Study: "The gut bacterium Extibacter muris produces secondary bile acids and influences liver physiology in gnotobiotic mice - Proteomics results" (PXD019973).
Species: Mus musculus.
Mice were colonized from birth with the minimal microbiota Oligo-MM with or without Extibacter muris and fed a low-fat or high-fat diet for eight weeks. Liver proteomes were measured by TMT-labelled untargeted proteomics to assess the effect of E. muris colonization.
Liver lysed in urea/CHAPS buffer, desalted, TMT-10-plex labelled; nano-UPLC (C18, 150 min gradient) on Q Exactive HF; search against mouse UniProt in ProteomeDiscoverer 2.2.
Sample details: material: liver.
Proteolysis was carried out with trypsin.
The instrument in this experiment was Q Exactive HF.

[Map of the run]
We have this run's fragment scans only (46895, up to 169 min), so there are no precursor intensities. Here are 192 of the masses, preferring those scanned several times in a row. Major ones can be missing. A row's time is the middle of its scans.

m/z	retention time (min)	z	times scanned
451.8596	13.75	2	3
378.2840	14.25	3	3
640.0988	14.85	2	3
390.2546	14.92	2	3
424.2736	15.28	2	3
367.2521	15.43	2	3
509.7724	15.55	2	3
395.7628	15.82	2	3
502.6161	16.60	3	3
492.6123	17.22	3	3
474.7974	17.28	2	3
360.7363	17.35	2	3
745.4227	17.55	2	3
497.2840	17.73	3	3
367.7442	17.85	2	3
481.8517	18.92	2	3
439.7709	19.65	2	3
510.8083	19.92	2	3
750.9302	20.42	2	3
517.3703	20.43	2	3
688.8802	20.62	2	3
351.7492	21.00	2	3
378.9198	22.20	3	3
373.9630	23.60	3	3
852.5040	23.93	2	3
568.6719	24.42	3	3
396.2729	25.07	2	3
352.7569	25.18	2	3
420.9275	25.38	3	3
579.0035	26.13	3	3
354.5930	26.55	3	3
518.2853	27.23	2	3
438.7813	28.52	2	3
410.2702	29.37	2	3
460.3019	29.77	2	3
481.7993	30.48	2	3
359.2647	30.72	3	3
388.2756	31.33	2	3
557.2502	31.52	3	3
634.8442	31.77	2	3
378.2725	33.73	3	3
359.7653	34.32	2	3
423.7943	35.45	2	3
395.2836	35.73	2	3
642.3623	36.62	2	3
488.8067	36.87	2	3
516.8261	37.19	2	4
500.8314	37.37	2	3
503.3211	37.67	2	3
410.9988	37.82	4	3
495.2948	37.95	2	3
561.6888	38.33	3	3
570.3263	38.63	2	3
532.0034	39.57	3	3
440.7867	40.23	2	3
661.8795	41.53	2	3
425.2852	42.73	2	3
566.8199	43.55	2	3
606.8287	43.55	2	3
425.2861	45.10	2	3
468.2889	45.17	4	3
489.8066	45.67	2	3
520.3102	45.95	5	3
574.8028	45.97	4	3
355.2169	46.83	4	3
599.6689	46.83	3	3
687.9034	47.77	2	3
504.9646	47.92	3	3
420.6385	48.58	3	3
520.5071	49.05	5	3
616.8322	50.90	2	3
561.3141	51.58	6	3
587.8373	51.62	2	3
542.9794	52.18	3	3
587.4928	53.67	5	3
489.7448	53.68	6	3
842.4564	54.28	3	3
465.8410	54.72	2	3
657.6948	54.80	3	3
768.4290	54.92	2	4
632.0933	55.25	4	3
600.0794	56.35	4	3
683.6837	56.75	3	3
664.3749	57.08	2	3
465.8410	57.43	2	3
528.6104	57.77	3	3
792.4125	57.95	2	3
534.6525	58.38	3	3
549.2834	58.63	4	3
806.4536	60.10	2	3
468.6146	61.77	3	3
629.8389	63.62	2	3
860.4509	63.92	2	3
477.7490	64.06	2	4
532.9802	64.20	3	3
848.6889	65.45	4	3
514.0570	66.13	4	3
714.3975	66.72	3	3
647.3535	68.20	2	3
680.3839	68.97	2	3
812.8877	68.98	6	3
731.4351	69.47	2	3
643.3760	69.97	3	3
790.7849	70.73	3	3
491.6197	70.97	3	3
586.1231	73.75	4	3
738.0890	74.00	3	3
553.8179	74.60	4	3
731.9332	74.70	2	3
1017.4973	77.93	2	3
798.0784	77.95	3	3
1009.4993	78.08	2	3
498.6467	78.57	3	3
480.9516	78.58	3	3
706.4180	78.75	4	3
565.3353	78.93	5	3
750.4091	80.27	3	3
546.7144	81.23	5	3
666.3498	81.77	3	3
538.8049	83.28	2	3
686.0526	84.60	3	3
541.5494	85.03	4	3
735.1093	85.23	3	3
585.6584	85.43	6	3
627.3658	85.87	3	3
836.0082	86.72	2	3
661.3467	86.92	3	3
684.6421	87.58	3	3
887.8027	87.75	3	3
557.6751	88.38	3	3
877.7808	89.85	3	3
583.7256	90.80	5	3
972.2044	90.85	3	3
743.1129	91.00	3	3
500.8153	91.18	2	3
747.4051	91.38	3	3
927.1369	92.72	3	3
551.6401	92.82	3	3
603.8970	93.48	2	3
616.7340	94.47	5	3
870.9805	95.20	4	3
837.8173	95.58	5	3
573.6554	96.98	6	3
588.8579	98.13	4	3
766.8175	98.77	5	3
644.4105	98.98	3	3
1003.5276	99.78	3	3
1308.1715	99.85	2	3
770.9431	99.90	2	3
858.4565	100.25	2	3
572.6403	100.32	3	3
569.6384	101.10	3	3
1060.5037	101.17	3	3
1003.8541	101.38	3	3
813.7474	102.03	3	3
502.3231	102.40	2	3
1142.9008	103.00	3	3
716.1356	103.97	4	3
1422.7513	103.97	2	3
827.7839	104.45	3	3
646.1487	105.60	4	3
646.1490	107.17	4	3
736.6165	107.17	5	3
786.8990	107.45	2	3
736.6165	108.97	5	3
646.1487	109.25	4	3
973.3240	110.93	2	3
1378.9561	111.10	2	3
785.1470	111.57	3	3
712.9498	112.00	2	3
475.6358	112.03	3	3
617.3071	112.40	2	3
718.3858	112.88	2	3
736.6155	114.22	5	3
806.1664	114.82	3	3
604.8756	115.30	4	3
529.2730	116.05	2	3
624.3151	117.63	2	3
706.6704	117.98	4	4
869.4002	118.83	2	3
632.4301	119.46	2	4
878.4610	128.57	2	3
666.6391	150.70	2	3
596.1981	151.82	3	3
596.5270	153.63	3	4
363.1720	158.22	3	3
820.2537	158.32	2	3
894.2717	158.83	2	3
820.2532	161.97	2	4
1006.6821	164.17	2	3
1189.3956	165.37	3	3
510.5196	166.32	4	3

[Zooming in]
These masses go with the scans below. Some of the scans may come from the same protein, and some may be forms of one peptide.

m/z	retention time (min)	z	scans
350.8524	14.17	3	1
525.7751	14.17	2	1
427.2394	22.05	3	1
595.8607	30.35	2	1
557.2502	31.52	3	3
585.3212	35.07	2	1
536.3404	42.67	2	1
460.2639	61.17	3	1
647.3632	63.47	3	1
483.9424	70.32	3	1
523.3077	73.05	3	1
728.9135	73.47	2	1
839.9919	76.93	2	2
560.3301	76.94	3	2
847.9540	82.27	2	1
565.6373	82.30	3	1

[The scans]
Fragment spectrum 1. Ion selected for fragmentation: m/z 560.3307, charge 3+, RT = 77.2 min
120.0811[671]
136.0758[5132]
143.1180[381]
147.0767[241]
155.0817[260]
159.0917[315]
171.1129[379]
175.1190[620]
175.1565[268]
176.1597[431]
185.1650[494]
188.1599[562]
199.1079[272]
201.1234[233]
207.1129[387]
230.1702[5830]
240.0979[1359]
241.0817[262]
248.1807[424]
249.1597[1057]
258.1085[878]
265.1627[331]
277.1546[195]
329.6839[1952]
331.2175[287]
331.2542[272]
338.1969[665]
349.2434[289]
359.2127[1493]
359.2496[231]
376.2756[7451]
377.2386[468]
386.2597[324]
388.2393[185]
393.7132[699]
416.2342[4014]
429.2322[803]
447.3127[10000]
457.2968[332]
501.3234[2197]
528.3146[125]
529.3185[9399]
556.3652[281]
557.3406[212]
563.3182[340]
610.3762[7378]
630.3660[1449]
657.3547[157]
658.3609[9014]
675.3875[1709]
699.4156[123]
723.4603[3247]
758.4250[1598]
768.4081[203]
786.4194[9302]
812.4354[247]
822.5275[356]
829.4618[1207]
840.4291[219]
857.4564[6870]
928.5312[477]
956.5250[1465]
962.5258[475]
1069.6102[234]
Peak labels:
136.0758 imm. Y
143.1180 GL-CO internal
171.1129 GL internal
230.1702 tag ion
240.0979 EQ-H2O internal
249.1597 LY-CO internal
258.1085 EQ internal
277.1546 LY internal
331.2175 a1
359.2127 b1
359.2496 y1-NH3
376.2756 y1
388.2393 a2
416.2342 b2
447.3127 y2
501.3234 a3
529.3185 b3
610.3762 y3
630.3660 a4
658.3609 b4
723.4603 y4
758.4250 a5
768.4081 b5-H2O
786.4194 b5
822.5275 y5
829.4618 a6
840.4291 b6-NH3
857.4564 b6
928.5312 a7
956.5250 b7
1069.6102 b8
Assignment: [TMT6plex]-EGLEQAVLYAK[TMT6plex]
Confidence: secure
Alternative assignments: none close
Protein: Putative hydroxypyruvate isomerase (Hyi, Q8R1F5)

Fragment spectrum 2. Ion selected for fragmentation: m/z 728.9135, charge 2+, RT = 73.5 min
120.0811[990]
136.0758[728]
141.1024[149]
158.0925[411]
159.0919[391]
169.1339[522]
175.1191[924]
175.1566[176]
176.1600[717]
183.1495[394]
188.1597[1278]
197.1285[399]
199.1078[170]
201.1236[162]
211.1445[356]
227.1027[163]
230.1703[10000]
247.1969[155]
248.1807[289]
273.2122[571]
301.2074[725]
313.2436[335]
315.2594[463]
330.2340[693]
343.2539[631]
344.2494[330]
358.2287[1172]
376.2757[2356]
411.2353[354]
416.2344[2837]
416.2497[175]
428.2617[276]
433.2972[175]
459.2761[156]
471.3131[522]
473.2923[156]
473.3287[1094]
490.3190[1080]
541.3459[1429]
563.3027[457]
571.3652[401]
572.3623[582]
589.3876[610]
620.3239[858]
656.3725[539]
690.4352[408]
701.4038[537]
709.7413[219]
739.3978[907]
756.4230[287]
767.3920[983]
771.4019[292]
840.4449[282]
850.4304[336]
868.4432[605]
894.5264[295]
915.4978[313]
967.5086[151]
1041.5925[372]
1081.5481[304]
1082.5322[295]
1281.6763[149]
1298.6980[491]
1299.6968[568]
Peak labels:
120.0811 imm. F
230.1703 tag ion
273.2122 a1
301.2074 b1
376.2757 y1
416.2344 b2
473.2923 y2-NH3
490.3190 y2
563.3027 b3
572.3623 y3-NH3
589.3876 y3
620.3239 b4
690.4352 y4
739.3978 a5
767.3920 b5
840.4449 a6
850.4304 b6-H2O
868.4432 b6
894.5264 y6
967.5086 b7
1041.5925 y7
1081.5481 b8
Assignment: [TMT6plex]-ADFGFTVNK[TMT6plex]
Confidence: secure
Alternative assignments: none close
Protein: Sarcosine dehydrogenase, mitochondrial (Sardh, Q99LB7)

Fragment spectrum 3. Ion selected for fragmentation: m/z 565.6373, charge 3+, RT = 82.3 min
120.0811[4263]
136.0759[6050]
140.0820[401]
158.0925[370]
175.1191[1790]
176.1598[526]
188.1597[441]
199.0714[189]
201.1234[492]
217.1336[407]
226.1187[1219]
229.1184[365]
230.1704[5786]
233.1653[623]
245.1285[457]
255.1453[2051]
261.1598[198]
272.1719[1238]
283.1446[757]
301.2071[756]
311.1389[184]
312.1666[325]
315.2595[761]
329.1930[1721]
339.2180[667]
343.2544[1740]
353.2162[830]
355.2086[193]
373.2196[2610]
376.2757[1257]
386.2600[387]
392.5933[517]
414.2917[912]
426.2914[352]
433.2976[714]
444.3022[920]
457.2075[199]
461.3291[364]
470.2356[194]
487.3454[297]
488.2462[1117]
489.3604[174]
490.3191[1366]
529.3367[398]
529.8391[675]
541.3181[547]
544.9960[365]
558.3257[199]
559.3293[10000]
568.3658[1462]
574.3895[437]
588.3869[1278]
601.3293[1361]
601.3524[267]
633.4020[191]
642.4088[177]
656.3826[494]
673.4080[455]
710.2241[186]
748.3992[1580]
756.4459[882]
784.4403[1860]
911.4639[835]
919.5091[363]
Peak labels:
120.0811 imm. F
136.0759 imm. Y
158.0925 y1-NH3
175.1191 y1
201.1234 LD-CO internal
226.1187 PQ internal
229.1184 LD internal
230.1704 tag ion
233.1653 FL-CO internal
255.1453 y2-NH3
261.1598 FL internal
272.1719 y2
283.1446 YF-CO internal
311.1389 YF internal
315.2595 a1
343.2544 b1
355.2086 y3-H2O
373.2196 y3
426.2914 b2-H2O
444.3022 b2
470.2356 y4-H2O
488.2462 y4
541.3181 b3-H2O
559.3293 b3
601.3293 y5
656.3826 b4
748.3992 y6
756.4459 a5
784.4403 b5
911.4639 y7
Assignment: [TMT6plex]-ITDPQYFLDTPR
Confidence: secure
Alternative assignments: none close
Protein: Putative hydroxypyruvate isomerase (Hyi, Q8R1F5)

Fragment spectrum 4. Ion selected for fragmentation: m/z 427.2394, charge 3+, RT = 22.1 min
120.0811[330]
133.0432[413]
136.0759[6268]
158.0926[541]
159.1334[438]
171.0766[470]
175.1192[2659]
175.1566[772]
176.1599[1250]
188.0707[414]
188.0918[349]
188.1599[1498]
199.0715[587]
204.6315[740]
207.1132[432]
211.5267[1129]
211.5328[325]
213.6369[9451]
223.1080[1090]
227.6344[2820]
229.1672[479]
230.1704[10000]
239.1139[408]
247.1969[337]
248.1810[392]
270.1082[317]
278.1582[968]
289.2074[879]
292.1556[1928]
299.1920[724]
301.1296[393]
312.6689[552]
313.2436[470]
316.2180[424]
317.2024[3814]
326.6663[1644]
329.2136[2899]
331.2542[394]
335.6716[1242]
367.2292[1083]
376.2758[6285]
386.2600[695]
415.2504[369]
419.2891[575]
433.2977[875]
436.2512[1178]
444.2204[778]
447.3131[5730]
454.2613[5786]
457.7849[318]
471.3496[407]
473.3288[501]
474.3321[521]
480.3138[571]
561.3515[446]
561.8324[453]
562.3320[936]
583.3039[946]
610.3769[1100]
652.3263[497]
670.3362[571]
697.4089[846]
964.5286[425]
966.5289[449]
Peak labels:
136.0759 imm. Y
227.6344 b2^2+
230.1704 tag ion
289.2074 a1
292.1556 b3^2+
317.2024 b1
326.6663 b4-H2O^2+
335.6716 b4^2+
376.2758 y1
436.2512 b2-H2O
447.3131 y2
454.2613 b2
583.3039 b3
610.3769 y3
652.3263 b4-H2O
670.3362 b4
697.4089 y4
Assignment: [TMT6plex]-SHESYAK[TMT6plex]
Confidence: secure
Alternative assignments: none close
Protein: Sarcosine dehydrogenase, mitochondrial (Sardh, Q99LB7)

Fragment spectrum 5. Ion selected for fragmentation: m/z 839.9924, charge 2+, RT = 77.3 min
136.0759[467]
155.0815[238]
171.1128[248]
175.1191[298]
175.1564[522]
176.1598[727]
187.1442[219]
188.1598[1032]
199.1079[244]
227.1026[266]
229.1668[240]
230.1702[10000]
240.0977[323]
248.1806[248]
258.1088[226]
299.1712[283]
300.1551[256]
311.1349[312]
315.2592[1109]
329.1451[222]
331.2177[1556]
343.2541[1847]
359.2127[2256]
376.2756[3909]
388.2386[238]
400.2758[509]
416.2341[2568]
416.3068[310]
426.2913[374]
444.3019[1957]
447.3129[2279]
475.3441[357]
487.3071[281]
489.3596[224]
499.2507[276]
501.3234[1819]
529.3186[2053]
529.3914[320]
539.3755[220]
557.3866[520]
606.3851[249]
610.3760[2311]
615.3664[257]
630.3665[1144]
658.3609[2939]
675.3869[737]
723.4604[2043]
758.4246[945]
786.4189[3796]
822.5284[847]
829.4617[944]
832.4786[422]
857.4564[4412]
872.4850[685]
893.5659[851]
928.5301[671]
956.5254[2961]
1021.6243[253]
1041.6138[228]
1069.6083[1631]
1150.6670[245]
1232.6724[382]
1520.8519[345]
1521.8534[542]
The same neutral mass as scan 1, in a different charge state and at about the same time. Recurring here: that scan's b6, b7, b8, y1, y2, y3, y4 and y5.
Peak labels:
136.0759 imm. Y
171.1128 GL internal
230.1702 tag ion
240.0977 EQ-H2O internal
258.1088 EQ internal
299.1712 QAV internal
300.1551 GLE internal
311.1349 EQA-H2O internal
329.1451 EQA internal
331.2177 a1
359.2127 b1
376.2756 y1
388.2386 a2
416.2341 b2
447.3129 y2
501.3234 a3
529.3186 b3
610.3760 y3
630.3665 a4
658.3609 b4
723.4604 y4
758.4246 a5
786.4189 b5
822.5284 y5
829.4617 a6
857.4564 b6
893.5659 y6
928.5301 a7
956.5254 b7
1021.6243 y7
1041.6138 a8
1069.6083 b8
1150.6670 y8
1232.6724 b9
Assignment: [TMT6plex]-EGLEQAVLYAK[TMT6plex]
Confidence: secure
Alternative assignments: none close
Protein: Putative hydroxypyruvate isomerase (Hyi, Q8R1F5)

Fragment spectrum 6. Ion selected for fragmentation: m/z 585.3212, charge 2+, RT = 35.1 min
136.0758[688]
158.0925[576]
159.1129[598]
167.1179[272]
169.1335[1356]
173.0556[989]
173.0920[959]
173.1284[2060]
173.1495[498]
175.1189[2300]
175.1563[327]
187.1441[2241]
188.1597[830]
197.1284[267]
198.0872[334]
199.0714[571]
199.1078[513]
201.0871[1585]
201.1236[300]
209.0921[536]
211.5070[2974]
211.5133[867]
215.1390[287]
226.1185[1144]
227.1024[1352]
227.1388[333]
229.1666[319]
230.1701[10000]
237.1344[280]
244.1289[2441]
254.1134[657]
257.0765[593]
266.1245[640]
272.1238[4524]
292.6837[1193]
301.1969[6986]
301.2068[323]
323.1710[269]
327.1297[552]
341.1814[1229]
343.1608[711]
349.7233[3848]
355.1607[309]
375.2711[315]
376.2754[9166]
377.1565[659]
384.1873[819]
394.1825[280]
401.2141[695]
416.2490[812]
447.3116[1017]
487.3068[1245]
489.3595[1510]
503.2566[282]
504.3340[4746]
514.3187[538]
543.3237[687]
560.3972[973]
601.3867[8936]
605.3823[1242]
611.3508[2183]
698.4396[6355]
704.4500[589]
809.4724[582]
Peak labels:
173.0556 b2
173.0920 AE-CO internal
199.1078 EP-CO internal
201.0871 AE internal
209.0921 EP-H2O internal
226.1185 PQ internal
227.1024 EP internal
230.1701 tag ion
244.1289 a3
254.1134 b3-H2O
272.1238 b3
323.1710 PPQ internal
343.1608 b4
349.7233 y4^2+
376.2754 y1
487.3068 y2-NH3
504.3340 y2
601.3867 y3
698.4396 y4
809.4724 y5-H2O
Assignment: DGVAEPPQK[TMT6plex]
Confidence: secure
Alternative assignments: none close
Protein: Starch-binding domain-containing protein 1 (Stbd1, Q8C7E7)

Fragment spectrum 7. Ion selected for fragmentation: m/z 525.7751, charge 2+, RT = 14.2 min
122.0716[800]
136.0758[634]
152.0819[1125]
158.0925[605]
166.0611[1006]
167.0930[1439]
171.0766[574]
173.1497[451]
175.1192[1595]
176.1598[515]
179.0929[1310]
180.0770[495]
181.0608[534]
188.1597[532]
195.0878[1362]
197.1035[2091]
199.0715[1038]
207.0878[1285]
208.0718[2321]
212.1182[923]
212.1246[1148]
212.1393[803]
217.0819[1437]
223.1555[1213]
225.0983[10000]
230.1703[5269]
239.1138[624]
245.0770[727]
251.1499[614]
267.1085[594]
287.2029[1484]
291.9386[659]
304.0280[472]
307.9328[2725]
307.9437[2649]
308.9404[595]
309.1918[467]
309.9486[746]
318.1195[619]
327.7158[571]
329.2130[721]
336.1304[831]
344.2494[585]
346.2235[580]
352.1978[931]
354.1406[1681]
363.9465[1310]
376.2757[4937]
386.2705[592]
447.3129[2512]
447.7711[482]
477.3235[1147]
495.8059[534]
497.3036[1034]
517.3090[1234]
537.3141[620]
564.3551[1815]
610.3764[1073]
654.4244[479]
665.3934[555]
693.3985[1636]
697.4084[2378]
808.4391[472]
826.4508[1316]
Compared with scan 4, the neutral mass is about 229.16 Da lighter. Shared peaks include that scan's y1, y2, y3 and y4. Moved by the same mass: scan 4's b2 to 225.0983, b3 to 354.1406.
Peak labels:
136.0758 imm. Y
197.1035 a2
207.0878 b2-H2O
225.0983 b2
230.1703 tag ion
336.1304 b3-H2O
354.1406 b3
376.2757 y1
447.3129 y2
610.3764 y3
697.4084 y4
808.4391 y5-H2O
826.4508 y5
Assignment: SHESYAK[TMT6plex]
Confidence: secure
Alternative assignments: none close
Protein: Sarcosine dehydrogenase, mitochondrial (Sardh, Q99LB7)

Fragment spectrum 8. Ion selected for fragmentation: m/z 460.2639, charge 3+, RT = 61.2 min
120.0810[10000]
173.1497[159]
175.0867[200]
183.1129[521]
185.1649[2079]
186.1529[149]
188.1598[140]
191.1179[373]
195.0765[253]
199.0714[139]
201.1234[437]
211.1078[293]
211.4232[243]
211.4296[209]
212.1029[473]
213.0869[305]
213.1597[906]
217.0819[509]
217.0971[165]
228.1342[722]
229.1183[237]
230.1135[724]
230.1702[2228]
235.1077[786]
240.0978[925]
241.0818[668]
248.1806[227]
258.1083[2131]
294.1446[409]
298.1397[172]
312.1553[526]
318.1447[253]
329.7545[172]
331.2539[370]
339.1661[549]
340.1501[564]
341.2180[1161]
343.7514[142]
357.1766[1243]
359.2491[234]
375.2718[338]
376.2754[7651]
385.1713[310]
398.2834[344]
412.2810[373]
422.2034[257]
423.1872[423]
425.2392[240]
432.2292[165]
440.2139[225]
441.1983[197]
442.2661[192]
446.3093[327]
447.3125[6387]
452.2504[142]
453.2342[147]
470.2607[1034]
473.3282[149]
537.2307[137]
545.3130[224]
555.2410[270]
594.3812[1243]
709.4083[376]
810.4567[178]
Peak labels:
120.0810 imm. F
183.1129 VT-H2O internal
185.1649 a2
199.0714 TD-H2O internal
201.1234 VT internal
211.1078 EV-H2O internal
213.1597 b2
217.0819 TD internal
228.1342 VQ internal
229.1183 EV internal
230.1135 QE-CO internal
230.1702 tag ion
240.0978 QE-H2O internal
258.1083 QE internal
339.1661 VQE-H2O internal
341.2180 b3
357.1766 VQE internal
359.2491 y1-NH3
376.2754 y1
442.2661 a4
447.3125 y2
452.2504 b4-H2O
453.2342 b4-NH3
470.2607 b4
594.3812 y3
709.4083 y4
810.4567 y5
Assignment: LVQEVTDFAK[TMT6plex]
Confidence: secure
Alternative assignments: none close
Protein: Albumin (Alb, P07724)

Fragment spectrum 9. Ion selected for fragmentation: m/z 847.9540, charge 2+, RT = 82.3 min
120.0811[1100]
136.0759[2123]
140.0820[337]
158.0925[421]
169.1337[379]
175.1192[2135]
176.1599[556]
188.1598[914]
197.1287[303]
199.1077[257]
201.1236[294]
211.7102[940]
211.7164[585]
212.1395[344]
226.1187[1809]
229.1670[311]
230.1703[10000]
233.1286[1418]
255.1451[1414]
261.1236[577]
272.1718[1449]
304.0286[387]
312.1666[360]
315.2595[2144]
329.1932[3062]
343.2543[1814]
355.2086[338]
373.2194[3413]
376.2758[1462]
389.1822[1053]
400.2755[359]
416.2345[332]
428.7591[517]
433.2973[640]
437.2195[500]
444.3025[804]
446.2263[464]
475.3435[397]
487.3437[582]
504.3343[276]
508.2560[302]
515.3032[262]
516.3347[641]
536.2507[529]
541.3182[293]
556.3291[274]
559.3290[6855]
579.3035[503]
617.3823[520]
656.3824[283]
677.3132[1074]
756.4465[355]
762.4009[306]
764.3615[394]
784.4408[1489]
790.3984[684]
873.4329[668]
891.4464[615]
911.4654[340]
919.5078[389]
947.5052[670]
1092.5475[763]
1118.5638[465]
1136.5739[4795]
Same neutral mass as scan 3, in a different charge state and at about the same time. Shared peaks include that scan's b2, b3, b4, b5, y1, y2, y3 and y7.
Peak labels:
120.0811 imm. F
136.0759 imm. Y
158.0925 y1-NH3
175.1192 y1
199.1077 TP internal
226.1187 PQ internal
230.1703 tag ion
255.1451 y2-NH3
272.1718 y2
315.2595 a1
343.2543 b1
355.2086 y3-H2O
373.2194 y3
389.1822 PQY internal
444.3025 b2
536.2507 PQYF internal
541.3182 b3-H2O
559.3290 b3
656.3824 b4
756.4465 a5
764.3615 PQYFLD internal
784.4408 b5
911.4654 y7
919.5078 a6
947.5052 b6
1118.5638 y9-H2O
1136.5739 y9
Assignment: [TMT6plex]-ITDPQYFLDTPR
Confidence: secure
Alternative assignments: none close
Protein: Putative hydroxypyruvate isomerase (Hyi, Q8R1F5)

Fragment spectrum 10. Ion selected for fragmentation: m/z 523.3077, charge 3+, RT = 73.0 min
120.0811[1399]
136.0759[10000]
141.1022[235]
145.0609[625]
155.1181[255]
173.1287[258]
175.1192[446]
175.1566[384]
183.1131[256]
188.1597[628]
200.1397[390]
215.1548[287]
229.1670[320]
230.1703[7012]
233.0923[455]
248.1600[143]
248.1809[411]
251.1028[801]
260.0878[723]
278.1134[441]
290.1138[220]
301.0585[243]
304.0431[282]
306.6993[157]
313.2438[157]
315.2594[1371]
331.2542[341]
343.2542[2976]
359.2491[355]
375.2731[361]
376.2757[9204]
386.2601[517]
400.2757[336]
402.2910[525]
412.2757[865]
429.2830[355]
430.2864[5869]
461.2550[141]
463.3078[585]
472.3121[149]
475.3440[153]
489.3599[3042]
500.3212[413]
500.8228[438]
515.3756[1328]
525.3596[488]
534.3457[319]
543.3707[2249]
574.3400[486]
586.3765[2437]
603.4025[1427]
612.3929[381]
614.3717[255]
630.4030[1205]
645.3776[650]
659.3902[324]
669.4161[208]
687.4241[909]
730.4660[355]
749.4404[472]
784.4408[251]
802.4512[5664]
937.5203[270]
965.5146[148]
Peak labels:
136.0759 imm. Y
145.0609 SG internal
230.1703 tag ion
260.0878 SGD internal
278.1134 YN internal
315.2594 a1
343.2542 b1
359.2491 y1-NH3
376.2757 y1
402.2910 a2
412.2757 b2-H2O
430.2864 b2
489.3599 y2
515.3756 a3
525.3596 b3-H2O
543.3707 b3
586.3765 y3-NH3
603.4025 y3
612.3929 b4-H2O
630.4030 b4
669.4161 b5-H2O
687.4241 b5
749.4404 y4-NH3
784.4408 b6-H2O
802.4512 b6
937.5203 a7
965.5146 b7
Assignment: [TMT6plex]-LSISGDYNLK[TMT6plex]
Confidence: secure
Alternative assignments: none close
Protein: Alpha-1-antitrypsin 1-2 (Serpina1b, P22599)

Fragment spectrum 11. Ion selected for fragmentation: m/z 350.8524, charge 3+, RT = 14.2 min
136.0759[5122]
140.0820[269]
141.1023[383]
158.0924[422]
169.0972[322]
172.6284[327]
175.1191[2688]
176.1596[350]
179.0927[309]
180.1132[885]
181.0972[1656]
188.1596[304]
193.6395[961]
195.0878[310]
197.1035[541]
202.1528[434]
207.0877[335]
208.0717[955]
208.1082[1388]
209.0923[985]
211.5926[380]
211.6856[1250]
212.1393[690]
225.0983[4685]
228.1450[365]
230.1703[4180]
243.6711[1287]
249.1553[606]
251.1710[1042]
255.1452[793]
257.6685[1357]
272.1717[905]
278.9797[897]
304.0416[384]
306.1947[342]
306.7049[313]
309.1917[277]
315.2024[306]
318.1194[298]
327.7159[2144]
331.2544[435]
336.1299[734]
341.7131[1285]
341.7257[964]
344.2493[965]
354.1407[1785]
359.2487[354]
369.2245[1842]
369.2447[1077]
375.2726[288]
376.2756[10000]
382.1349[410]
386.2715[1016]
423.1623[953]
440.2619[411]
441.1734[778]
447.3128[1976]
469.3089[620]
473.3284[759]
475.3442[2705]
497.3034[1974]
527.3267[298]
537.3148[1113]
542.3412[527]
The same neutral mass as scan 7, in a different charge state and at about the same time. Shared peaks include scan 7's b2, b3, y1 and y2.
Peak labels:
136.0759 imm. Y
197.1035 a2
207.0877 b2-H2O
225.0983 b2
230.1703 tag ion
336.1299 b3-H2O
354.1407 b3
359.2487 y1-NH3
376.2756 y1
423.1623 b4-H2O
441.1734 b4
447.3128 y2
Assignment: SHESYAK[TMT6plex]
Confidence: secure
Alternative assignments: none close
Protein: Sarcosine dehydrogenase, mitochondrial (Sardh, Q99LB7)

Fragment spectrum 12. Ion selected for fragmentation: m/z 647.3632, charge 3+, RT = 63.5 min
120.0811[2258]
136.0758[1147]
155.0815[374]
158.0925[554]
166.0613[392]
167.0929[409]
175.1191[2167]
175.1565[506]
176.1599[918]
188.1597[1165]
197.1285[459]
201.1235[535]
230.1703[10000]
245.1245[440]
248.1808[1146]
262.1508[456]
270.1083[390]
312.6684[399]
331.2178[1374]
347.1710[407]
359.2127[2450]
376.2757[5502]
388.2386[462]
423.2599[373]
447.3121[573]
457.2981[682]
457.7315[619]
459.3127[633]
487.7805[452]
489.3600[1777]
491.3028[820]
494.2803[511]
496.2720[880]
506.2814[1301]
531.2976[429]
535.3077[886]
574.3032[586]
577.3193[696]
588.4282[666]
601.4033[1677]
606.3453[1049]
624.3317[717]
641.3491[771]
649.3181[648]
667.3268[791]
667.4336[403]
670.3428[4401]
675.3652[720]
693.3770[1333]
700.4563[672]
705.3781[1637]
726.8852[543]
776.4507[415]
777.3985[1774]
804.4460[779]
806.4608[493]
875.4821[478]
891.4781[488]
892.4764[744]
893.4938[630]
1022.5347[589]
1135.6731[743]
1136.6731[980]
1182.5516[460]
Peak labels:
136.0758 imm. Y
158.0925 y1-NH3
175.1191 y1
230.1703 tag ion
245.1245 y2-NH3
262.1508 y2
331.2178 a1
359.2127 b1
423.2599 b3^2+
487.7805 b4^2+
531.2976 b5^2+
601.4033 y5
670.3428 b7^2+
726.8852 b8^2+
Assignment: [TMT6plex]-EK[TMT6plex]EESYDLILSR
Confidence: secure
Alternative assignments: none close
Protein: Glutathione S-transferase A4 (Gsta4, P24472)
Likely also present: [TMT6plex]-EFAQVIK[TMT6plex], charge 2, m/z 646.90; its peaks: y1 376.2757, y2 489.3600, b2 506.2814, b3 577.3193, y3 588.4282, b4 705.3781, b5 804.4460

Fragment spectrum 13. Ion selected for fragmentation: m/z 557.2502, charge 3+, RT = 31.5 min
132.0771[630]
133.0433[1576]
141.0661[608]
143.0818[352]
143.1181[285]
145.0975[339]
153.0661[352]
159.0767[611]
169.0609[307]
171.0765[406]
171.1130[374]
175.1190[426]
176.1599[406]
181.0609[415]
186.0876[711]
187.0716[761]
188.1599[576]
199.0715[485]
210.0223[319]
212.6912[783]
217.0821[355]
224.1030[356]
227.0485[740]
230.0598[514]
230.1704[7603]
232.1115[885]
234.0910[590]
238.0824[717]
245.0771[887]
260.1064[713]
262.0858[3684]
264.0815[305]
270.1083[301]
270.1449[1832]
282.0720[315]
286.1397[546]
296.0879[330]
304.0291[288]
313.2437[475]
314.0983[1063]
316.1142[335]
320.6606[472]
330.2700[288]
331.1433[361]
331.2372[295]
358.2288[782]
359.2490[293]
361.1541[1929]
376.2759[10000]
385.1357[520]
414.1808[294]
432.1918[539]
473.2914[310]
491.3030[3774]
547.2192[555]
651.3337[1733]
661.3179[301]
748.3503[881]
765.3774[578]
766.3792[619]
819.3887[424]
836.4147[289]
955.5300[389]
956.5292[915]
Peak labels:
133.0433 imm. C(cam)
141.0661 SA-H2O internal
143.0818 AA internal
143.1181 VA-CO internal
159.0767 SA internal
171.1130 VA internal
186.0876 AN internal
187.0716 AD internal
199.0715 ES-H2O internal
217.0821 ES internal
230.1704 tag ion
232.1115 C[Carbamidomethyl]V-CO internal
234.0910 a2
245.0771 DE internal
260.1064 C[Carbamidomethyl]V internal
262.0858 b2
286.1397 VAD internal
316.1142 ADE internal
331.1433 C[Carbamidomethyl]VA internal
359.2490 y1-NH3
361.1541 b3
376.2759 y1
414.1808 b4-H2O
432.1918 b4
473.2914 y2-H2O
491.3030 y2
547.2192 b5
651.3337 y3
748.3503 y4-NH3
765.3774 y4
819.3887 y5-NH3
836.4147 y5
Assignment: TC[Carbamidomethyl]VADESAANC[Carbamidomethyl]DK[TMT6plex]
Confidence: secure
Alternative assignments: none close
Protein: Albumin (Alb, P07724)

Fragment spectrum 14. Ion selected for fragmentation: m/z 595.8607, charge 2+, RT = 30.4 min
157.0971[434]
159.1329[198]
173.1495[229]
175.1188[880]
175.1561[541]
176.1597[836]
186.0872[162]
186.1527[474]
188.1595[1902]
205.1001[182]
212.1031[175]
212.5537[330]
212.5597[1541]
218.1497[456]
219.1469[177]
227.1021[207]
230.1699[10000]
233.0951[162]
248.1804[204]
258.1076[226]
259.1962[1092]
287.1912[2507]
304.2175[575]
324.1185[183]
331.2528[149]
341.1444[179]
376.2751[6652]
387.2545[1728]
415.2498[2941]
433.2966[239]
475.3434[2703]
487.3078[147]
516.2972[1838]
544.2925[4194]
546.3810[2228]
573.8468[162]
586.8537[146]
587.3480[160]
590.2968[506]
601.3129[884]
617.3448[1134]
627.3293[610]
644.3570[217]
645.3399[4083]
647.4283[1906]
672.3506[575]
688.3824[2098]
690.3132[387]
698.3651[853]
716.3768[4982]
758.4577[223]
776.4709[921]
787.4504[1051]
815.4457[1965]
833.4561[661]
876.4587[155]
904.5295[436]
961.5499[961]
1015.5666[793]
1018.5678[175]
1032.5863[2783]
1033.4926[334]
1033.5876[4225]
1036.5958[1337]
Peak labels:
230.1699 tag ion
258.1076 QE internal
259.1962 a1
287.1912 b1
376.2751 y1
387.2545 a2
415.2498 b2
475.3434 y2
516.2972 a3
544.2925 b3
546.3810 y3
586.8537 precursor-H2O^2+
587.3480 precursor-NH3^2+
617.3448 a4
627.3293 b4-H2O
645.3399 b4
647.4283 y4
688.3824 a5
698.3651 b5-H2O
716.3768 b5
758.4577 y5-H2O
776.4709 y5
787.4504 a6
815.4457 b6
904.5295 y6
Assignment: [TMT6plex]-GQETAVK[TMT6plex]
Confidence: secure
Alternative assignments: none close
Protein: Starch-binding domain-containing protein 1 (Stbd1, Q8C7E7)

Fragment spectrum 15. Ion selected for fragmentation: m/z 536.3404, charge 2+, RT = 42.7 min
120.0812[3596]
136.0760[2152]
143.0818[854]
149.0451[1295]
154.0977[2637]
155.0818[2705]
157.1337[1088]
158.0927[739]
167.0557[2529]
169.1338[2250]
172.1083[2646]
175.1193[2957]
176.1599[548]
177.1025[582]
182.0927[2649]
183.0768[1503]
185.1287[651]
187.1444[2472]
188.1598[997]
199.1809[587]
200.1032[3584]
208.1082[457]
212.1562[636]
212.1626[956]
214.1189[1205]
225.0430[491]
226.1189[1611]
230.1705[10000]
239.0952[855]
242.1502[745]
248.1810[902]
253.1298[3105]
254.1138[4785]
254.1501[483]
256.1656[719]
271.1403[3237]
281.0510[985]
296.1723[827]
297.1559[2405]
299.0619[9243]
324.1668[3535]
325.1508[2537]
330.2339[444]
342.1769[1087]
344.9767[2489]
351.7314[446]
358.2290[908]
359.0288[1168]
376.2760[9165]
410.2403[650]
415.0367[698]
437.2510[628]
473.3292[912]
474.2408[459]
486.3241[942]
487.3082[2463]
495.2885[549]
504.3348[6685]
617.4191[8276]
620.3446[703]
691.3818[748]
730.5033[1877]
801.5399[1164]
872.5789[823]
Peak labels:
143.0818 AA internal
157.1337 AI-CO internal
172.1083 a2
182.0927 b2-H2O
183.0768 b2-NH3
185.1287 AI internal
200.1032 b2
214.1189 AAA internal
230.1705 tag ion
242.1502 LQ internal
253.1298 b3-H2O
254.1138 b3-NH3
256.1656 AAI internal
271.1403 b3
324.1668 b4-H2O
325.1508 b4-NH3
342.1769 b4
376.2760 y1
437.2510 b5-H2O
486.3241 y2-H2O
487.3082 y2-NH3
504.3348 y2
617.4191 y3
730.5033 y4
801.5399 y5
872.5789 y6
Assignment: QAAAILQK[TMT6plex]
Confidence: secure
Alternative assignments: none close
Protein: Putative hydroxypyruvate isomerase (Hyi, Q8R1F5)

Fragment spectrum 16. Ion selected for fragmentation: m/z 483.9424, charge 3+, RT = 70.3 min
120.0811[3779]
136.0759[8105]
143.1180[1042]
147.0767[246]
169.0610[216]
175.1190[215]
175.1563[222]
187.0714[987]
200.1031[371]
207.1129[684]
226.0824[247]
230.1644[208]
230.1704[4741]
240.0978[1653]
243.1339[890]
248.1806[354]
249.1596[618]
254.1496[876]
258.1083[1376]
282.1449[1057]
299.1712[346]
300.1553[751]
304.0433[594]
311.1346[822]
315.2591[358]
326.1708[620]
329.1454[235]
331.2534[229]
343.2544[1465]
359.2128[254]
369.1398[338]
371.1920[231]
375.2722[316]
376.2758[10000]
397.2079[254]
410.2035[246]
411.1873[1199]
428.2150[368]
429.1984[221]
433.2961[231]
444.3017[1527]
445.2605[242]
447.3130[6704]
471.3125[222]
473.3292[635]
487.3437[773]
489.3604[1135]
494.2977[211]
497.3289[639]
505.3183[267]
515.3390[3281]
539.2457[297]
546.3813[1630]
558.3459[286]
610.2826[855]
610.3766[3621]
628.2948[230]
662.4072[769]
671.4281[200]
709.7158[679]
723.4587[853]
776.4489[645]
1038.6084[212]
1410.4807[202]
Compared with scan 5, the neutral mass is about 229.16 Da lighter. Shared peaks include that scan's y1, y2, y3 and y4. Moved by the same mass: that scan's b2 to 187.0714, b3 to 300.1553, b4 to 429.1984, b6 to 628.2948.
Peak labels:
136.0759 imm. Y
169.0610 b2-H2O
187.0714 b2
200.1031 QA internal
230.1704 tag ion
240.0978 EQ-H2O internal
243.1339 LE internal
258.1083 EQ internal
282.1449 b3-H2O
299.1712 QAV internal
300.1553 b3
311.1346 EQA-H2O internal
329.1454 EQA internal
371.1920 LEQ internal
376.2758 y1
411.1873 b4-H2O
428.2150 GLEQ internal
429.1984 b4
447.3130 y2
539.2457 b5-H2O
610.2826 b6-H2O
610.3766 y3
628.2948 b6
723.4587 y4
Assignment: EGLEQAVLYAK[TMT6plex]
Confidence: secure
Alternative assignments: none close
Protein: Putative hydroxypyruvate isomerase (Hyi, Q8R1F5)

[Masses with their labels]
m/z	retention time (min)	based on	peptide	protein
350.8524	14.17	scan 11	SHESYAK[TMT6plex]	Sardh
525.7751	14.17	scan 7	SHESYAK[TMT6plex]	Sardh
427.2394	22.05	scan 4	[TMT6plex]-SHESYAK[TMT6plex]	Sardh
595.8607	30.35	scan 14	[TMT6plex]-GQETAVK[TMT6plex]	Stbd1
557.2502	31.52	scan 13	TC[Carbamidomethyl]VADESAANC[Carbamidomethyl]DK[TMT6plex]	Alb
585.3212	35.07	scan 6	DGVAEPPQK[TMT6plex]	Stbd1
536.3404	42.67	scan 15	QAAAILQK[TMT6plex]	Hyi
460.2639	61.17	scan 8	LVQEVTDFAK[TMT6plex]	Alb
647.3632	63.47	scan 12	[TMT6plex]-EK[TMT6plex]EESYDLILSR	Gsta4
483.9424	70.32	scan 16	EGLEQAVLYAK[TMT6plex]	Hyi
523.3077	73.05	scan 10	[TMT6plex]-LSISGDYNLK[TMT6plex]	Serpina1b
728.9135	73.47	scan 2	[TMT6plex]-ADFGFTVNK[TMT6plex]	Sardh
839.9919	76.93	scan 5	[TMT6plex]-EGLEQAVLYAK[TMT6plex]	Hyi
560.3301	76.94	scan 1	[TMT6plex]-EGLEQAVLYAK[TMT6plex]	Hyi
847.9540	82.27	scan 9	[TMT6plex]-ITDPQYFLDTPR	Hyi
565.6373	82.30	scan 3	[TMT6plex]-ITDPQYFLDTPR	Hyi

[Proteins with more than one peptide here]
- Scans 1, 3, 5, 9, 15 and 16: 3 peptides of Putative hydroxypyruvate isomerase (Hyi, Q8R1F5). These scans cover residues 88-98 and 156-175 of its 277 residues.
- Scans 2, 4, 7 and 11: 2 peptides of Sarcosine dehydrogenase, mitochondrial (Sardh, Q99LB7). These scans cover residues 461-467 and 856-864 of its 919 residues.
- Scans 6 and 14: 2 peptides of Starch-binding domain-containing protein 1 (Stbd1, Q8C7E7). These scans cover residues 33-41 and 150-156 of its 338 residues.
- Scans 8 and 13: 2 peptides of Albumin (Alb, P07724). These scans cover residues 66-88 of its 608 residues.